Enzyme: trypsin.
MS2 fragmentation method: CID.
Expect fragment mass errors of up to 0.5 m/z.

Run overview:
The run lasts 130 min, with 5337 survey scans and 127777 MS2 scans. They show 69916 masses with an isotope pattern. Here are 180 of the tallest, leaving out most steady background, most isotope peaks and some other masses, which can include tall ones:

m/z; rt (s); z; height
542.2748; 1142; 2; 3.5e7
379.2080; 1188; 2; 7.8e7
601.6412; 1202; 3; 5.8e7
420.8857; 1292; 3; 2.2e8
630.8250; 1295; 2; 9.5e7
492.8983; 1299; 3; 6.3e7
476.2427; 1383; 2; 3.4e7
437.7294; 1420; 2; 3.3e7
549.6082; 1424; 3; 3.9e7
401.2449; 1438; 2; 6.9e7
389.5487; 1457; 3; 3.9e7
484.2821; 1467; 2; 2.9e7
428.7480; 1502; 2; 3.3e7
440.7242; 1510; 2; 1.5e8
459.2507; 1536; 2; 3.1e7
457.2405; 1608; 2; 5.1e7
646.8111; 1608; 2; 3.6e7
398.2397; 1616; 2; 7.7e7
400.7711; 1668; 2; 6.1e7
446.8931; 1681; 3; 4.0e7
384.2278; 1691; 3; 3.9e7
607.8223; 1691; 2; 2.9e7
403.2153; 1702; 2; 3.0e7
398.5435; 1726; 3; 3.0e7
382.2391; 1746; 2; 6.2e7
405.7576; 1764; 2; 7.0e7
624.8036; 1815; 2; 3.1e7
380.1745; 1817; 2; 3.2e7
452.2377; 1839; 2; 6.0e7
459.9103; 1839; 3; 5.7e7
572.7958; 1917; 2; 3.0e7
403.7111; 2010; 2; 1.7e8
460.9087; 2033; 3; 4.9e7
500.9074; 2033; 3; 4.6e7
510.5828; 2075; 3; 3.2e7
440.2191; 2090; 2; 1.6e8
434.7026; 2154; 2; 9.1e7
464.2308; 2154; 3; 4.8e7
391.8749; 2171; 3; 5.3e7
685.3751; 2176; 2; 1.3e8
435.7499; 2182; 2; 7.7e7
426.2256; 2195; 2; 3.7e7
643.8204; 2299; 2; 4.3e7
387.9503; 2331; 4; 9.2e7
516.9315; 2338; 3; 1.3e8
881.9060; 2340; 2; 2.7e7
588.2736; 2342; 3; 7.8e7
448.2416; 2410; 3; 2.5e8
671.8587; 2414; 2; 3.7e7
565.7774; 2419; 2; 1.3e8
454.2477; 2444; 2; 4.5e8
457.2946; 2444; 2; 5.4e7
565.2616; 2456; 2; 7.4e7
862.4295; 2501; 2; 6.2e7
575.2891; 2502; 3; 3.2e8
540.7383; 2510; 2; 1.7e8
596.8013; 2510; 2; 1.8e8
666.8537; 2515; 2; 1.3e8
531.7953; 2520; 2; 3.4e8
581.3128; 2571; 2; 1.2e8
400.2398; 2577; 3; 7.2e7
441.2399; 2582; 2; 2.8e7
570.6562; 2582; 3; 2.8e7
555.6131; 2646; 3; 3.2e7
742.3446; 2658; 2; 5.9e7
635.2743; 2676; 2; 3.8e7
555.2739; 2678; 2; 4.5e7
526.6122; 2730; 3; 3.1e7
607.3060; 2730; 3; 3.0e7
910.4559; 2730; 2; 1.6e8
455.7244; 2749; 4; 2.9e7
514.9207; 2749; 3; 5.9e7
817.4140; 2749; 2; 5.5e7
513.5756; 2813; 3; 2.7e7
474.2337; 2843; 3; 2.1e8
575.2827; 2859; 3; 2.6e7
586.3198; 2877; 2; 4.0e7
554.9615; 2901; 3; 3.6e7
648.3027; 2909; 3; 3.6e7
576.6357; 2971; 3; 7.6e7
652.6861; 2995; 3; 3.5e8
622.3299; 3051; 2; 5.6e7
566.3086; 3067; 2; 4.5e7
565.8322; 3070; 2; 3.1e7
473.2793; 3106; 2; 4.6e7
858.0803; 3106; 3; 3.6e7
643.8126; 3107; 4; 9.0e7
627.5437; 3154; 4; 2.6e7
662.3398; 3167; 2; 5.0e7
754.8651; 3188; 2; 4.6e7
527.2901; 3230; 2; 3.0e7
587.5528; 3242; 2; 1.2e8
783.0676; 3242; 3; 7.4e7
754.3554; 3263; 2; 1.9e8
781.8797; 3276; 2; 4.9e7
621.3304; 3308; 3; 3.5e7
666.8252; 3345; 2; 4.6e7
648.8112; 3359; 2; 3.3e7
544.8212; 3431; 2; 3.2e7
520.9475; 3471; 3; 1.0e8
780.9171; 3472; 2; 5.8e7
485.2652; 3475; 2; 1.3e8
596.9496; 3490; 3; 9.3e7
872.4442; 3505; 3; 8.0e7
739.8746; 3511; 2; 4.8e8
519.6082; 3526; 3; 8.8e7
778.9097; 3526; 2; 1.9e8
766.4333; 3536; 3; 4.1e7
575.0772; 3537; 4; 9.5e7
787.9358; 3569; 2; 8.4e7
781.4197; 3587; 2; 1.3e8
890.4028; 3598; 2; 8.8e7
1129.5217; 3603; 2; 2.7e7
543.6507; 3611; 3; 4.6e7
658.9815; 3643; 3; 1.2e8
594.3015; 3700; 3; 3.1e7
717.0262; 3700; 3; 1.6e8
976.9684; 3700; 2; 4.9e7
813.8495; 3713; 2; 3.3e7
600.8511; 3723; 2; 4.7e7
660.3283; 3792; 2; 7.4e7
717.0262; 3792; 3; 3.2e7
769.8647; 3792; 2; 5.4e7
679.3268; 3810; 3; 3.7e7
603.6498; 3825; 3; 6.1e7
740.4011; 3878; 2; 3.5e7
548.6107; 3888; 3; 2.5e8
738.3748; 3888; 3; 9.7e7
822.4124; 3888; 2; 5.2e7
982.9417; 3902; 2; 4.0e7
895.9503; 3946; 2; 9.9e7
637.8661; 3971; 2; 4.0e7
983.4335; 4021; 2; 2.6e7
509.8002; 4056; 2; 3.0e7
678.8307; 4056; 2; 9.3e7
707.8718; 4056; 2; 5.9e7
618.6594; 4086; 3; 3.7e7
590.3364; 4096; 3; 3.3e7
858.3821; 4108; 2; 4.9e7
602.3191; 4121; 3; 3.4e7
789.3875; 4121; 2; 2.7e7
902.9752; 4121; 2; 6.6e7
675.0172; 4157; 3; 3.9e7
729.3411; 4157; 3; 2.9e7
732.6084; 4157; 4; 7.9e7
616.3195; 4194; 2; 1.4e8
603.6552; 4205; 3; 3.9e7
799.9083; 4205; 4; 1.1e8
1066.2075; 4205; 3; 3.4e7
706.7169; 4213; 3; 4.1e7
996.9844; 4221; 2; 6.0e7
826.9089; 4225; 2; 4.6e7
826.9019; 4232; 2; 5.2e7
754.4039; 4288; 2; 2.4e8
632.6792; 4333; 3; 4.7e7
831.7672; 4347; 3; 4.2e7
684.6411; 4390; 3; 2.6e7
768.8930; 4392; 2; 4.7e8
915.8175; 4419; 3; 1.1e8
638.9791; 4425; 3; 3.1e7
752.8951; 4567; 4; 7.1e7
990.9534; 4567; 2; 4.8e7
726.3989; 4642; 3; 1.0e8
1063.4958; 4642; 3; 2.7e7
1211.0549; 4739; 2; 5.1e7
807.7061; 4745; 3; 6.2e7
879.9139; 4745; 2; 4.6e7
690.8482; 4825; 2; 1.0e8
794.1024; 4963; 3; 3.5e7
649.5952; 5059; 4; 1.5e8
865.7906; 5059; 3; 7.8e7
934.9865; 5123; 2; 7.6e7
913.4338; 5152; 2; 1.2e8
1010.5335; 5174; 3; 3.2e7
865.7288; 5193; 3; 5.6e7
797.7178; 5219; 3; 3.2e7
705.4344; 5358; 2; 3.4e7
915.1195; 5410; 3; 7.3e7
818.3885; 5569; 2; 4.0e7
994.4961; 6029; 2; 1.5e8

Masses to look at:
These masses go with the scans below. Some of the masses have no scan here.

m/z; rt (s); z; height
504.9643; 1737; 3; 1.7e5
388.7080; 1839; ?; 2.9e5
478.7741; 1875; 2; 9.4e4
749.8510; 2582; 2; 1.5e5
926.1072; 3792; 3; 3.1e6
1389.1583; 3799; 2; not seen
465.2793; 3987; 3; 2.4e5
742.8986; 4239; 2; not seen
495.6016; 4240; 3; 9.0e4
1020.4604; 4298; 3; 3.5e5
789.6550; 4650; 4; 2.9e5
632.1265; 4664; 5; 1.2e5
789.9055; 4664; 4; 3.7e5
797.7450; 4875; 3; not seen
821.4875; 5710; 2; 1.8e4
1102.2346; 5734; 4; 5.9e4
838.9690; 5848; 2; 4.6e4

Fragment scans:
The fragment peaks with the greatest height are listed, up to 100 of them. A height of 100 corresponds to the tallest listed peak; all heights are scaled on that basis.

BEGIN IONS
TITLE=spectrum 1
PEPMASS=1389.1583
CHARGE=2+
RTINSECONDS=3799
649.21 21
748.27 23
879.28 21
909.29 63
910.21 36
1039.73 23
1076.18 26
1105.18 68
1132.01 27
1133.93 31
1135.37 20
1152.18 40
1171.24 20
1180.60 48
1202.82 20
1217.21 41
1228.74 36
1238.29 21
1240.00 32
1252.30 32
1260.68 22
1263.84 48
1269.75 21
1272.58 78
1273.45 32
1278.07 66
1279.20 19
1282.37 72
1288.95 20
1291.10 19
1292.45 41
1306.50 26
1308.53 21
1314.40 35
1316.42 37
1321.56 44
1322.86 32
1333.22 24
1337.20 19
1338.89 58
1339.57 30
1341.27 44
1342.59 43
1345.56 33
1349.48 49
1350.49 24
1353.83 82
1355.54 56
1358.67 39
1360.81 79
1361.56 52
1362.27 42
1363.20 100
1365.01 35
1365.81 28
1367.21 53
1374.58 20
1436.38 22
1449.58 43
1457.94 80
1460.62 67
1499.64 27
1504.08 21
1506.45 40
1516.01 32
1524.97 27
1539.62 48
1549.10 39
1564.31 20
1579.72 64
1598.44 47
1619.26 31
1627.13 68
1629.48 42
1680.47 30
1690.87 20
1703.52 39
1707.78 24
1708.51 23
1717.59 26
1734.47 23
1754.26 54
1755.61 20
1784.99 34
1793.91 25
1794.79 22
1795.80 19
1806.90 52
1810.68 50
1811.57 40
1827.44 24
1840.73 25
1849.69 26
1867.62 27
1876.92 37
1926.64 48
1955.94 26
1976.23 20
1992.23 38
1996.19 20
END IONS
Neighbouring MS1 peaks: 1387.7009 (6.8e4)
Top hit: MTPSGYTLDQC(+57.02)IQTGVDNPGHPFIK as its M+1 isotope [doubtful, 25%]
Fragment matches:
mz,ion
909.29,y8
910.21,y8 13C
1076.18,b10-H2O
1152.18,y20²⁺
1180.60,y11 or y21²⁺
1272.58,y23²⁺
1734.47,b16-H2O
1810.68,y16
1811.57,y16 13C
1849.69,b17-H2O
1867.62,b17

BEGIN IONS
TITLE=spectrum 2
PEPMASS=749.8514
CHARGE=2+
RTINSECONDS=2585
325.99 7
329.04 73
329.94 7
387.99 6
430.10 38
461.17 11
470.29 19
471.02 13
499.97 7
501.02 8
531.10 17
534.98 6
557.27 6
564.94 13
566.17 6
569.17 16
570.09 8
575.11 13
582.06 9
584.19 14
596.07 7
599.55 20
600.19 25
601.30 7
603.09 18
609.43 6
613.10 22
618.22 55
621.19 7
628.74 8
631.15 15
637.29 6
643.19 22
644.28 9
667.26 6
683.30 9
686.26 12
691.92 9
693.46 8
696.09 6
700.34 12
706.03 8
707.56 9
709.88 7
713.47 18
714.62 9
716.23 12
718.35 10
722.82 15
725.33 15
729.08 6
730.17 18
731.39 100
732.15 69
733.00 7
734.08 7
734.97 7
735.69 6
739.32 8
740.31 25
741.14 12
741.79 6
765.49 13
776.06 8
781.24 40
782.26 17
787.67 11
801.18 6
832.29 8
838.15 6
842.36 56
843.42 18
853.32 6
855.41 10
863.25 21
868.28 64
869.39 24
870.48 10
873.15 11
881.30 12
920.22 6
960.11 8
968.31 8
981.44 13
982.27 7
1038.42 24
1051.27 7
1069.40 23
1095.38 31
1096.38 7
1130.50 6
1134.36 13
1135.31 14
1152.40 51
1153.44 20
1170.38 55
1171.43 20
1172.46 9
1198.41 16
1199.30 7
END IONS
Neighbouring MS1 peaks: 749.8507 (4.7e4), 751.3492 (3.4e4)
Top hit: GGVSCGGLSYSTTPGR [confident, 99%]
Fragment matches:
mz,ion
329.04,y3
430.10,y4
461.17,b6
499.97,b7-H2O
531.10,y5
600.19,y6-H2O or y12²⁺
613.10,b8-H2O
618.22,y6
631.15,b8
643.19,y13²⁺
781.24,y7
782.26,y7 13C
853.32,a10
863.25,b10-H2O
868.28,y8
869.39,y8 13C
881.30,b10
968.31,b11
981.44,y9
982.27,y9 13C
1038.42,y10
1051.27,b12-H2O
1069.40,b12
1095.38,y11
1096.38,y11 13C
1152.40,b13-H2O
1153.44,b13-H2O 13C
1170.38,b13
1171.43,b13 13C
1198.41,y12
1199.30,y12 13C

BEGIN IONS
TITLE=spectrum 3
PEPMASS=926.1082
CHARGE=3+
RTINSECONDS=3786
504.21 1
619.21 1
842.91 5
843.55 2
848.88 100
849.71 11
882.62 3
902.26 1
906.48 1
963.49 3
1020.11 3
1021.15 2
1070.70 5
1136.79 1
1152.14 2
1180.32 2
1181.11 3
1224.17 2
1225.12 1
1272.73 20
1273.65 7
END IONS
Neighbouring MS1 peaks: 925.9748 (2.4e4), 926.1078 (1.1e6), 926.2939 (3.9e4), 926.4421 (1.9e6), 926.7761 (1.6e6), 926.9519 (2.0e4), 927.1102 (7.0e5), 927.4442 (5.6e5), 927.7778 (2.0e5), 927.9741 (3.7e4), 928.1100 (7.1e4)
Top hit: MTPSGYTLDQC(+57.02)IQTGVDNPGHPFIK [fairly confident, 90%]
Fragment matches:
mz,ion
842.91,y23-H2O³⁺
848.88,y23³⁺
882.62,y24³⁺
963.49,y17²⁺
1020.11,y18²⁺
1070.70,y19²⁺
1272.73,y23²⁺

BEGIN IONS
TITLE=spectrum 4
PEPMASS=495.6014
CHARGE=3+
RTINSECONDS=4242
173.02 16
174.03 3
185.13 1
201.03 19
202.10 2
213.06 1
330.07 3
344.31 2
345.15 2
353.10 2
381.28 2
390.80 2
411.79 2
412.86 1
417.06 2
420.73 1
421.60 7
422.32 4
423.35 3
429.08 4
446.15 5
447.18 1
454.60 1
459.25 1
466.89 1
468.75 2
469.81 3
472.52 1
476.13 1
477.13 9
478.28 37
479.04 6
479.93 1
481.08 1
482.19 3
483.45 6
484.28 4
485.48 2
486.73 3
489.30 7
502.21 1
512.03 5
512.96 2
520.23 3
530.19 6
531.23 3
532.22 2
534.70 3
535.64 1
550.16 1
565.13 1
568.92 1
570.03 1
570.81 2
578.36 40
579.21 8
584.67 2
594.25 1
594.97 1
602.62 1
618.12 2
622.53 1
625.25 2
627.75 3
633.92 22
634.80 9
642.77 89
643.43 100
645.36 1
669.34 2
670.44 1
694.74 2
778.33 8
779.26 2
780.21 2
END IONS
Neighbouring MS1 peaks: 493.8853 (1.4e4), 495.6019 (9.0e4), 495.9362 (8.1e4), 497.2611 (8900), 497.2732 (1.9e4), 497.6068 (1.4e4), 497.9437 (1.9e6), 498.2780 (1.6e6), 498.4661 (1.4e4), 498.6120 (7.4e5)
Top hit: SLESLLHQMTLGR [confident, 99%]
Fragment matches:
mz,ion
173.02,a2 or y3²⁺
201.03,b2
330.07,b3
345.15,y3
417.06,b4
421.60,y7²⁺
446.15,y4
447.18,y4 13C
478.28,y8²⁺
520.23,b9²⁺
530.19,b5
534.70,y9²⁺
578.36,y10²⁺
625.25,b6-H2O
633.92,y11-H2O²⁺
642.77,y11²⁺

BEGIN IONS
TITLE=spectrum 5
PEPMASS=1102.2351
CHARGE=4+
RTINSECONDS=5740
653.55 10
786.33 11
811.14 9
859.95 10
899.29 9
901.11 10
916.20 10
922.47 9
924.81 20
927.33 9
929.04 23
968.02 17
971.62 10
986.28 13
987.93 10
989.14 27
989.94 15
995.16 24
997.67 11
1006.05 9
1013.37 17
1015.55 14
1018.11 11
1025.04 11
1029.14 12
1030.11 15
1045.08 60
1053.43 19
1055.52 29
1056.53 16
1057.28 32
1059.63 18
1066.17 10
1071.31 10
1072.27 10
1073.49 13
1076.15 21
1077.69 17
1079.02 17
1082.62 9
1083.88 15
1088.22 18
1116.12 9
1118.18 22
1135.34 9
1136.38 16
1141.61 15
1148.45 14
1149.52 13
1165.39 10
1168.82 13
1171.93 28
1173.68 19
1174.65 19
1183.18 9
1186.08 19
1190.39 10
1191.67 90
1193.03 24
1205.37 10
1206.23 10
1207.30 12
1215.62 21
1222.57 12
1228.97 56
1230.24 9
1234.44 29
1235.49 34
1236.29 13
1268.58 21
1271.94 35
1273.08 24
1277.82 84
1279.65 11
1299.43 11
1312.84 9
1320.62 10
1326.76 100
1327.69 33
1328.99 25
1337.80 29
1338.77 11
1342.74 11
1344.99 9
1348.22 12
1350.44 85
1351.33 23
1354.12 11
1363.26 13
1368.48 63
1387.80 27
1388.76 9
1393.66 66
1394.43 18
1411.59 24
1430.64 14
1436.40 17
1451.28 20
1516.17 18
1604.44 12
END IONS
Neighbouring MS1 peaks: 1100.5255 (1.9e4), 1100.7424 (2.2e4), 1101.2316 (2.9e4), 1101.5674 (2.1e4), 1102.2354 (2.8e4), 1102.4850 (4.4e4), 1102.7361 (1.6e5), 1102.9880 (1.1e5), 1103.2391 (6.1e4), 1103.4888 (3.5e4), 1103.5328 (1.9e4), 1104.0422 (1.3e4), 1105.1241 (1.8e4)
Top hit: VEEAFEEEEFHEVQEYFEEEEFHEVEEFIRVEER [confident, 99%]
Fragment matches:
mz,ion
1077.69,y8 or b17-H2O²⁺
1118.18,y17²⁺
1191.67,y18²⁺
1215.62,b19²⁺
1277.82,y29³⁺
1326.76,y30³⁺
1337.80,y20²⁺
1350.44,y31³⁺
1368.48,b32³⁺
1393.66,y32³⁺
1451.28,y22²⁺

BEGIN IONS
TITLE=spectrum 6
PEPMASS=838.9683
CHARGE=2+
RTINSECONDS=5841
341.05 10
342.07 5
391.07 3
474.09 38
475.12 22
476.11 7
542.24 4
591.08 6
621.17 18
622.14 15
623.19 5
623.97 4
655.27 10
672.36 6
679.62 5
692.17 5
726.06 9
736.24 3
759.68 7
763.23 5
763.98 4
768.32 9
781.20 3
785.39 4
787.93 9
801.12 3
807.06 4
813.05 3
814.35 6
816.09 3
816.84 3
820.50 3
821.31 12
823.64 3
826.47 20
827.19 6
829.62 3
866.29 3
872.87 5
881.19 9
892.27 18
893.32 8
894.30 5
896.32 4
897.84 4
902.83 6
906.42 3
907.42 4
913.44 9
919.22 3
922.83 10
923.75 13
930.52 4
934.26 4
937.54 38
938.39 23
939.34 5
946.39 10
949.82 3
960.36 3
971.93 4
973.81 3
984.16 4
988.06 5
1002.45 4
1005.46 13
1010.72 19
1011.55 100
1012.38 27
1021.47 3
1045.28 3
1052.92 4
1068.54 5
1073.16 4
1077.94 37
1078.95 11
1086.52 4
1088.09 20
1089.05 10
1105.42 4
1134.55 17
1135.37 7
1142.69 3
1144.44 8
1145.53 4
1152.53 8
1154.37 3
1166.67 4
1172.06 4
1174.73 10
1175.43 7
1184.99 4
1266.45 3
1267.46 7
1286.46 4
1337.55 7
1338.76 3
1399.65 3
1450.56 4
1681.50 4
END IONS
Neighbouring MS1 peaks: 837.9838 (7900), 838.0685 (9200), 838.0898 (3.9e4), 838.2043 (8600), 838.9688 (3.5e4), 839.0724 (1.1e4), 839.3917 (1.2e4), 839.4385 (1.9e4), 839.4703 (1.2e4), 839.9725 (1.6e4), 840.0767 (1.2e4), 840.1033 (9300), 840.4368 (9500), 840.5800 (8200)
Top hit: ILLANFLAQ(+0.98)TEALMK [fairly confident, 90%]
Fragment matches:
mz,ion
391.07,y3
655.27,b6-NH3
672.36,b6
692.17,y6
726.06,y13²⁺
768.32,b7-NH3
785.39,b7
821.31,y7
892.27,y8
893.32,y8 13C
1005.46,y9
1068.54,b10-H2O
1086.52,b10
1134.55,y10-H2O
1135.37,y10-H2O 13C
1152.53,y10
1266.45,y11
1337.55,y12
1399.65,b13
1450.56,y13

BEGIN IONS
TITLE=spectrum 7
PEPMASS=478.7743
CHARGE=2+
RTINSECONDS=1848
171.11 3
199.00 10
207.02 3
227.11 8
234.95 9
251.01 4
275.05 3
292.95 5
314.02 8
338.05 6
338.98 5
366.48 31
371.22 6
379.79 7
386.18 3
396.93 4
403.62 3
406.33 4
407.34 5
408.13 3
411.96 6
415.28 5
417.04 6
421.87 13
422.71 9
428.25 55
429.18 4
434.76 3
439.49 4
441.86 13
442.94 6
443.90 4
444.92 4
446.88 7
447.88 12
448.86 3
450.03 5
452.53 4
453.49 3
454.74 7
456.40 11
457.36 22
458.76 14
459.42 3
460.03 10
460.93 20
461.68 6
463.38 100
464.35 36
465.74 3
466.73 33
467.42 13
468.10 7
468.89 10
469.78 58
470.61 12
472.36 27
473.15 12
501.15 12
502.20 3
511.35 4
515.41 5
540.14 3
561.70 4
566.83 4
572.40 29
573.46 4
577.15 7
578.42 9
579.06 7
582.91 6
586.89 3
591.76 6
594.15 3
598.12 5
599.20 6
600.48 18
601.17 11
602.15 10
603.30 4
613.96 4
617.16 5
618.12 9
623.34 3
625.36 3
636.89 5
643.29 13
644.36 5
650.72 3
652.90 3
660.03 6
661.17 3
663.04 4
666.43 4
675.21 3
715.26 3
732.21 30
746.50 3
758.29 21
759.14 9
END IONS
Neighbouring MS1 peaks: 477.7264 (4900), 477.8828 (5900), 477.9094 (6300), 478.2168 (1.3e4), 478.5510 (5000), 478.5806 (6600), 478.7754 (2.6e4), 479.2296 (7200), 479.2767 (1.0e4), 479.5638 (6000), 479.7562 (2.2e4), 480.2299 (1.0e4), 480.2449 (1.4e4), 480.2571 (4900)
Top hit: TPN(+0.98)GIVVAGK [fairly confident, 95%]
Fragment matches:
mz,ion
199.00,b2
275.05,y3
314.02,b3
428.25,y9²⁺
469.78,prec-H2O²⁺
643.29,y7
644.36,y7 13C
758.29,y8
759.14,y8 13C

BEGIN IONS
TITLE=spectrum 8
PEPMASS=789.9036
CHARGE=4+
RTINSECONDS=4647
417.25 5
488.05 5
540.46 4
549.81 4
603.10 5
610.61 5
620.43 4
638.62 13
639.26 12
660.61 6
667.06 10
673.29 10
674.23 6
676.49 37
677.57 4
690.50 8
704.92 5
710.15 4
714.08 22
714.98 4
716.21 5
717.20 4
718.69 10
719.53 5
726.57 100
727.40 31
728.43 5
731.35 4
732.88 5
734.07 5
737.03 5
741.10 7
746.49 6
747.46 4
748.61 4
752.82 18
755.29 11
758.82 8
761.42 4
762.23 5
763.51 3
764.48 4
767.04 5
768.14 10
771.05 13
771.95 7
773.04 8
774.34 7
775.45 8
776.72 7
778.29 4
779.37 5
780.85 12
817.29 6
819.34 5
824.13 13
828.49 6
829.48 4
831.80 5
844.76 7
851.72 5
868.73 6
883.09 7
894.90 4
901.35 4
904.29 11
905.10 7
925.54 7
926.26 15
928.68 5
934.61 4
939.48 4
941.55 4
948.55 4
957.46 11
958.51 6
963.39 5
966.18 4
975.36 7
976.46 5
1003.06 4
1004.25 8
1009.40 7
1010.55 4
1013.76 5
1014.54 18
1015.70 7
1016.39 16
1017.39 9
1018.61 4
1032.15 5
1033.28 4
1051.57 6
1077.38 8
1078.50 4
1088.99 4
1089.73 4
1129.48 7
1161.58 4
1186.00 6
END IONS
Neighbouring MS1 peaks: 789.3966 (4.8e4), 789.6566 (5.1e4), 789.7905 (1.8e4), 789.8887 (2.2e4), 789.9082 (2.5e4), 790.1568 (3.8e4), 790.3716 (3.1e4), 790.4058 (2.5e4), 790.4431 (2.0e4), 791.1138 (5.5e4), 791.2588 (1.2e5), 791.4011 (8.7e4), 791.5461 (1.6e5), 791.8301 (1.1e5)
Top hit: MHAAYIRPGGVHQDLPLGLLDDIYEFSK as its M+1 isotope [fairly confident, 85%]
Fragment matches:
mz,ion
673.29,y5
674.23,y5 13C
676.49,b19³⁺
714.08,b20³⁺
824.13,b15²⁺ or y22³⁺
901.35,y7
1016.39,y8
1017.39,y8 13C
1129.48,y9

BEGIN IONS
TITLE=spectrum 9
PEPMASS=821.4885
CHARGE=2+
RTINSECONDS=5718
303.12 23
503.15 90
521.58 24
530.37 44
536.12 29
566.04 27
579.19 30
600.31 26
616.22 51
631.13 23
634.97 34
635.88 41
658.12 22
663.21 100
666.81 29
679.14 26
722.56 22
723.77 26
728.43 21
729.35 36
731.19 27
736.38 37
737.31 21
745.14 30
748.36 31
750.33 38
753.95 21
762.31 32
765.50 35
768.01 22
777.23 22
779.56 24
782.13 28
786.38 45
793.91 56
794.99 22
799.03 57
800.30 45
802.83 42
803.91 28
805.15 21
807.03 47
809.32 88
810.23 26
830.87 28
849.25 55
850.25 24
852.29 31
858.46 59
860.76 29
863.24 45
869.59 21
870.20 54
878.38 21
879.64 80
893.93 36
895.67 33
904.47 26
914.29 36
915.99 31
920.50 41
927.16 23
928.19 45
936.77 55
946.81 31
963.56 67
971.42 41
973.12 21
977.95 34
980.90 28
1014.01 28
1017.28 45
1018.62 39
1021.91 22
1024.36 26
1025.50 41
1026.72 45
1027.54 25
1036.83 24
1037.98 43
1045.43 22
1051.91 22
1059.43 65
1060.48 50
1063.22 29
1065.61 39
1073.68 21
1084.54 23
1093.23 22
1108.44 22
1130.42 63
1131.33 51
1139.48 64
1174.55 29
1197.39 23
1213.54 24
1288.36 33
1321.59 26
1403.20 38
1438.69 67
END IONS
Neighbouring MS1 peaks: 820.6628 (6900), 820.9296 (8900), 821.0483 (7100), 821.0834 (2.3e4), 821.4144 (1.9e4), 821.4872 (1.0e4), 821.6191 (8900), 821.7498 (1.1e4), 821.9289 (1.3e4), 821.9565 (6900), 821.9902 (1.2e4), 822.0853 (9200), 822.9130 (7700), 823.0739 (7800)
Top hit: LVESELLEILTVVGK [fairly confident, 90%]
Fragment matches:
mz,ion
303.12,y3
503.15,y5
616.22,y6
729.35,y7
858.46,y8
971.42,y9
1084.54,y10
1139.48,b10
1213.54,y11
1321.59,b12-H2O
1438.69,b13

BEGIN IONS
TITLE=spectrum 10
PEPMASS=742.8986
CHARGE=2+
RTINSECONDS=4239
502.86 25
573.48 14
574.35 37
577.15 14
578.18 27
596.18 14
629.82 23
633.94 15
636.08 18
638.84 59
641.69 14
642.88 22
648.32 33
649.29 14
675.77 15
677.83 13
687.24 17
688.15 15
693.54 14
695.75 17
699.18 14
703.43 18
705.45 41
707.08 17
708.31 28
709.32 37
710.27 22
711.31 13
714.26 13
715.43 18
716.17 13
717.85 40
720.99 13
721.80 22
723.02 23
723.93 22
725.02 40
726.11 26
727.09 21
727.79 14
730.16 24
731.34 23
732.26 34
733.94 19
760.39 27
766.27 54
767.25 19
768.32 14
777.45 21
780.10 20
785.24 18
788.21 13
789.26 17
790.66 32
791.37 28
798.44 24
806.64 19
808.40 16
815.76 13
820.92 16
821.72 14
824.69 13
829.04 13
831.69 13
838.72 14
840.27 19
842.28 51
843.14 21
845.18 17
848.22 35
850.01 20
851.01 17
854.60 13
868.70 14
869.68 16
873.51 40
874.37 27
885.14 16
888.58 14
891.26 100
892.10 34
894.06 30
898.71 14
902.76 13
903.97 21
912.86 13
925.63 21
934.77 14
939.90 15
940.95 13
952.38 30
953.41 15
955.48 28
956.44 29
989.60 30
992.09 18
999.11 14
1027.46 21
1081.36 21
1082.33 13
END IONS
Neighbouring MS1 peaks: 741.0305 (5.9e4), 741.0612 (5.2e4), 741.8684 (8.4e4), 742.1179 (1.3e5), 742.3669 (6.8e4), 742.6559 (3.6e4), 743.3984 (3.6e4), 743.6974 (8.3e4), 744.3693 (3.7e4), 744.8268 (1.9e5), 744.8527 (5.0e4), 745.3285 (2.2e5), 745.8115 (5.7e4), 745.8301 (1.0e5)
Top hit: SLESLLHQMTLGR [fairly confident, 90%]
Fragment matches:
mz,ion
577.15,y5
705.45,y6
733.94,prec-H2O²⁺
842.28,y7
843.14,y7 13C
955.48,y8

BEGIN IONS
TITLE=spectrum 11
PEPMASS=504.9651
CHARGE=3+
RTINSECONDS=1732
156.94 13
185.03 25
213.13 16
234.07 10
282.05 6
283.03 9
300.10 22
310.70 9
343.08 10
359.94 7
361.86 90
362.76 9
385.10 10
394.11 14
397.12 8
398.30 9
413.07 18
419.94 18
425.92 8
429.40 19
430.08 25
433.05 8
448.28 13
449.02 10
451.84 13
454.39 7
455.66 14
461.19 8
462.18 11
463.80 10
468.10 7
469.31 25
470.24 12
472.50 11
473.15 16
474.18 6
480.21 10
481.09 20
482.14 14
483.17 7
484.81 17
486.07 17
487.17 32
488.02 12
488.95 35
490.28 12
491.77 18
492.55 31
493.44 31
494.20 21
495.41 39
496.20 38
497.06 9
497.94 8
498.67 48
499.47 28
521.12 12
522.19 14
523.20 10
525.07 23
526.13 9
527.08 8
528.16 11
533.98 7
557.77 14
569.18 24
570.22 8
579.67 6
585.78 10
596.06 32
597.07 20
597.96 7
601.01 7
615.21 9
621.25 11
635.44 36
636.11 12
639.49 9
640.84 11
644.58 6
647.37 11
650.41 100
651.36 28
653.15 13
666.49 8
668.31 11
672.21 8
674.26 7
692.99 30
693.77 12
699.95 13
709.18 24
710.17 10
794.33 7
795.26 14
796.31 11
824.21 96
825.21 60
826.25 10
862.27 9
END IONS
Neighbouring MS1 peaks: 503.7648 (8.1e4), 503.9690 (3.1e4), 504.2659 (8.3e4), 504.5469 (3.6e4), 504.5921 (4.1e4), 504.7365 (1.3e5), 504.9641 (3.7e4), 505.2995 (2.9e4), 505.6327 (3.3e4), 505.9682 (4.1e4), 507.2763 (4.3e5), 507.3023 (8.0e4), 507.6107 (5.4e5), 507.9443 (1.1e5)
Top hit: KPEAPPPKVPEVPK [fairly confident, 95%]
Fragment matches:
mz,ion
343.08,y3
454.39,y4-H2O
569.18,y5
570.22,y5 13C
635.44,b12²⁺
644.58,y12²⁺
668.31,y6
692.99,y13²⁺

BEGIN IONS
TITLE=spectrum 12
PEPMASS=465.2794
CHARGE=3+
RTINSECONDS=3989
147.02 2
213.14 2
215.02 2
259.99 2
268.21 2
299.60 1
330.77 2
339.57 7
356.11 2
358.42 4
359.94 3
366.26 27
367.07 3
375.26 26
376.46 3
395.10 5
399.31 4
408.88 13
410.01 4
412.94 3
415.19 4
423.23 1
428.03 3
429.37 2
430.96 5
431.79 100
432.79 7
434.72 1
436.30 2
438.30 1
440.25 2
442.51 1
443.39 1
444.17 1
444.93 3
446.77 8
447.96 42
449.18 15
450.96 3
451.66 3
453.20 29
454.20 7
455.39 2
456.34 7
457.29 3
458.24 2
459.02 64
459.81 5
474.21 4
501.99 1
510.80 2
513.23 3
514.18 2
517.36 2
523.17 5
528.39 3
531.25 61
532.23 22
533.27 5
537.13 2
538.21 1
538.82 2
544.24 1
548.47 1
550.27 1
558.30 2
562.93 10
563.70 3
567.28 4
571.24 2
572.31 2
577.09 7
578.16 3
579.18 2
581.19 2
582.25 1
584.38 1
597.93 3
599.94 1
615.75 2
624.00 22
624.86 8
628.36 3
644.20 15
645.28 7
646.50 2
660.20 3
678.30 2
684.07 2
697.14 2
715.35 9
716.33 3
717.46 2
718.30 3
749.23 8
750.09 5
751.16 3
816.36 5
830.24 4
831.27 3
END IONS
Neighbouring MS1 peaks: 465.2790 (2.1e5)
Top hit: LKGAFKAVMTSIK [confident, 98%]
Fragment matches:
mz,ion
366.26,y7-H2O²⁺ or y10³⁺
375.26,y7²⁺
447.96,y4
459.02,prec-H2O³⁺
624.00,b12²⁺
749.23,y7
750.09,y7 13C

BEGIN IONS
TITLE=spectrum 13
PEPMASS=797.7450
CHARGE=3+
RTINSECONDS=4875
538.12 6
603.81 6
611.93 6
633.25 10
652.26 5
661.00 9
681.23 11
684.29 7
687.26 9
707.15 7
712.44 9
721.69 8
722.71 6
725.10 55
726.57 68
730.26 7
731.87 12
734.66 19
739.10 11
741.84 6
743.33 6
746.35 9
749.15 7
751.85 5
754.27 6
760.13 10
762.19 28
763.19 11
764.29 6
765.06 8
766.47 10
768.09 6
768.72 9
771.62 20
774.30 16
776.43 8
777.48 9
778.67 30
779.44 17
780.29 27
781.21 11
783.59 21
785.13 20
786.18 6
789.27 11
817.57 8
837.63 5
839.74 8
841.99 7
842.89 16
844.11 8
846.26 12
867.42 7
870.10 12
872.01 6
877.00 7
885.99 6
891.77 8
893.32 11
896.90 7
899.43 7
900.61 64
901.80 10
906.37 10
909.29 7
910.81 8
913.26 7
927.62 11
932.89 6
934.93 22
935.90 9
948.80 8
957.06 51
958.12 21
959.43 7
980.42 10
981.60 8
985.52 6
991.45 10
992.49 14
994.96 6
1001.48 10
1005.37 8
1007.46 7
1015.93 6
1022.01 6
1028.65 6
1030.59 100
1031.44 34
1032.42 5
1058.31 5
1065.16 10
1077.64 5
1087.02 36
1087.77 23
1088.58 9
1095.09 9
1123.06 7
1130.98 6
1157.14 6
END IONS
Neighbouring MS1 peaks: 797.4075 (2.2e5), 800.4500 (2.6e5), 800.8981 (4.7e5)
Top hit: AFIFIDESHITHAFTWLSQK [confident, 98%]
Fragment matches:
mz,ion
725.10,y18³⁺
778.67,y13²⁺
842.89,y14²⁺
900.61,y15²⁺
957.06,y16²⁺
980.42,y8
981.60,y8 13C
1030.59,y17²⁺
1087.02,y18²⁺

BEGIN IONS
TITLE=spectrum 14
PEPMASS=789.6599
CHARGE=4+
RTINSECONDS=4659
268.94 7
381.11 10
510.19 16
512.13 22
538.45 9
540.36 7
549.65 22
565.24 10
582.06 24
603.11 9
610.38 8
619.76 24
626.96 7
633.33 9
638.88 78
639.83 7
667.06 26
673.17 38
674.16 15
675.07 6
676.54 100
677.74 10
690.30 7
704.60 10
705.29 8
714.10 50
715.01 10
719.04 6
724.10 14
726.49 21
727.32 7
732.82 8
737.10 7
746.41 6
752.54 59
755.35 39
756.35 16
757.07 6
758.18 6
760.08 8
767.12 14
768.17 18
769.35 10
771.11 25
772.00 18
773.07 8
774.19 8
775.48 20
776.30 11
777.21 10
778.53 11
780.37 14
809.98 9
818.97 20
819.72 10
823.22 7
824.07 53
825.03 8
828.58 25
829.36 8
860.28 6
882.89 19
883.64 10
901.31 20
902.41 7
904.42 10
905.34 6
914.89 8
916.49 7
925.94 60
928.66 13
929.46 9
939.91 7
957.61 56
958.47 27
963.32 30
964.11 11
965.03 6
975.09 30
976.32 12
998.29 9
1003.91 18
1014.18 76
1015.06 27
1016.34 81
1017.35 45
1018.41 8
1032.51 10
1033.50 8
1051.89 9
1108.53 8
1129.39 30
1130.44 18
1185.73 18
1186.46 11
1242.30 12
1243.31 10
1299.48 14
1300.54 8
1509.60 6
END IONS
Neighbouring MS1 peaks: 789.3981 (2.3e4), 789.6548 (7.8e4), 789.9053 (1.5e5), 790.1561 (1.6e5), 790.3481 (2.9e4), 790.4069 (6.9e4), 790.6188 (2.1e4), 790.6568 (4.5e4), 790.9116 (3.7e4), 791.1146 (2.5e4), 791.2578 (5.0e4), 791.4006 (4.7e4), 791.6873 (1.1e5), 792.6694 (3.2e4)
Top hit: MHAAYIRPGGVHQDLPLGLLDDIYEFSK [fairly confident, 90%]
Fragment matches:
mz,ion
268.94,b2
381.11,y3
510.19,y4
512.13,b14³⁺
565.24,y9²⁺
582.06,b16³⁺
619.76,b17³⁺
638.88,b18³⁺
673.17,y5
674.16,y5 13C
676.54,b19³⁺
714.10,b20³⁺
752.54,b21³⁺
755.35,y13²⁺
758.18,b14-H2O²⁺
767.12,b14²⁺
824.07,b15²⁺
828.58,b23³⁺
860.28,y15-H2O²⁺
882.89,b24³⁺
901.31,y7
902.41,y7 13C
925.94,b25³⁺
957.61,b18²⁺
963.32,y26³⁺
1003.91,b27³⁺
1014.18,b19²⁺
1016.34,y8
1017.35,y8 13C
1051.89,y18²⁺
1108.53,y20²⁺
1129.39,y9
1130.44,y9 13C
1185.73,b22²⁺
1242.30,b23²⁺ or y10
1299.48,y11
1300.54,y11 13C
1509.60,y13

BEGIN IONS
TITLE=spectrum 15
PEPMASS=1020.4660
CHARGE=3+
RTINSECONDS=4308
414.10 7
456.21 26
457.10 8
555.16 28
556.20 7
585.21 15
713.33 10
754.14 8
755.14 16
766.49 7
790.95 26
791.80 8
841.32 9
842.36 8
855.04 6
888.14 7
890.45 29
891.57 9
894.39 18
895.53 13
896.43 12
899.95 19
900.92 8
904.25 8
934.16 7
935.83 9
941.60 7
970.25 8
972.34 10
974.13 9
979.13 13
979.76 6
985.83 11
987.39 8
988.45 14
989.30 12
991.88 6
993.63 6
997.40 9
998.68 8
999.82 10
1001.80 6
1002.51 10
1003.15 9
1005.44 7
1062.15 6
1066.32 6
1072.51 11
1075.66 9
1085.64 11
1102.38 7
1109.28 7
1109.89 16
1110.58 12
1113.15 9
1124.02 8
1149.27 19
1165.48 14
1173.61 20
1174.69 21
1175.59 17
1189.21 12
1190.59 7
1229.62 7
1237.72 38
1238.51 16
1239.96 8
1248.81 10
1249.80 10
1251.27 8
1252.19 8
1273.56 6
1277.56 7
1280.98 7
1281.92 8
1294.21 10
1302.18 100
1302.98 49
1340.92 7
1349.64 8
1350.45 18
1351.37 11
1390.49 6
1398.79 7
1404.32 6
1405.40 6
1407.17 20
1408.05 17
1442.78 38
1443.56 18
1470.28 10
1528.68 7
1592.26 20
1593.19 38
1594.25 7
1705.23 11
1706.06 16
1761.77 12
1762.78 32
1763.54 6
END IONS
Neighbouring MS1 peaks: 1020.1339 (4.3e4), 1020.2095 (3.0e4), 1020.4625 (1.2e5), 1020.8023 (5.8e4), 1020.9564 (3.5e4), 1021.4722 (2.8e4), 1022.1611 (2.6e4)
Top hit: DHGEVGMEEEPFALGAEASNFQQEPIAR as its M+1 isotope [fairly confident, 90%]
Fragment matches:
mz,ion
456.21,y4
457.10,y4 13C
585.21,y5
713.33,y6
790.95,b15-H2O²⁺
841.32,y7
899.95,b17²⁺
935.83,b18²⁺
979.13,b19²⁺
988.45,y8
1109.89,b21²⁺
1173.61,b22²⁺
1237.72,b23²⁺
1252.19,y23-H2O²⁺
1302.18,b24²⁺
1350.45,b25²⁺
1407.17,b26²⁺
1442.78,b27²⁺

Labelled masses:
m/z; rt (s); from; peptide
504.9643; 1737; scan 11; KPEAPPPKVPEVPK
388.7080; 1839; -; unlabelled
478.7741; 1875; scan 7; TPN(+0.98)GIVVAGK
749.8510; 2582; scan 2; GGVSCGGLSYSTTPGR
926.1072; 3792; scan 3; MTPSGYTLDQC(+57.02)IQTGVDNPGHPFIK
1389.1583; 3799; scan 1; MTPSGYTLDQC(+57.02)IQTGVDNPGHPFIK as its M+1 isotope (only a guess)
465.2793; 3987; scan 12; LKGAFKAVMTSIK
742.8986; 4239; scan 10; SLESLLHQMTLGR
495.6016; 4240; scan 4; SLESLLHQMTLGR
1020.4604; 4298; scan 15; DHGEVGMEEEPFALGAEASNFQQEPIAR as its M+1 isotope
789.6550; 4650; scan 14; MHAAYIRPGGVHQDLPLGLLDDIYEFSK
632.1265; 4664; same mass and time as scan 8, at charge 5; MHAAYIRPGGVHQDLPLGLLDDIYEFSK as its M+1 isotope
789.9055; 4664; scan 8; MHAAYIRPGGVHQDLPLGLLDDIYEFSK as its M+1 isotope
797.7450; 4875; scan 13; AFIFIDESHITHAFTWLSQK
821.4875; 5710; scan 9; LVESELLEILTVVGK
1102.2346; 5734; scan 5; VEEAFEEEEFHEVQEYFEEEEFHEVEEFIRVEER
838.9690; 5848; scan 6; ILLANFLAQ(+0.98)TEALMK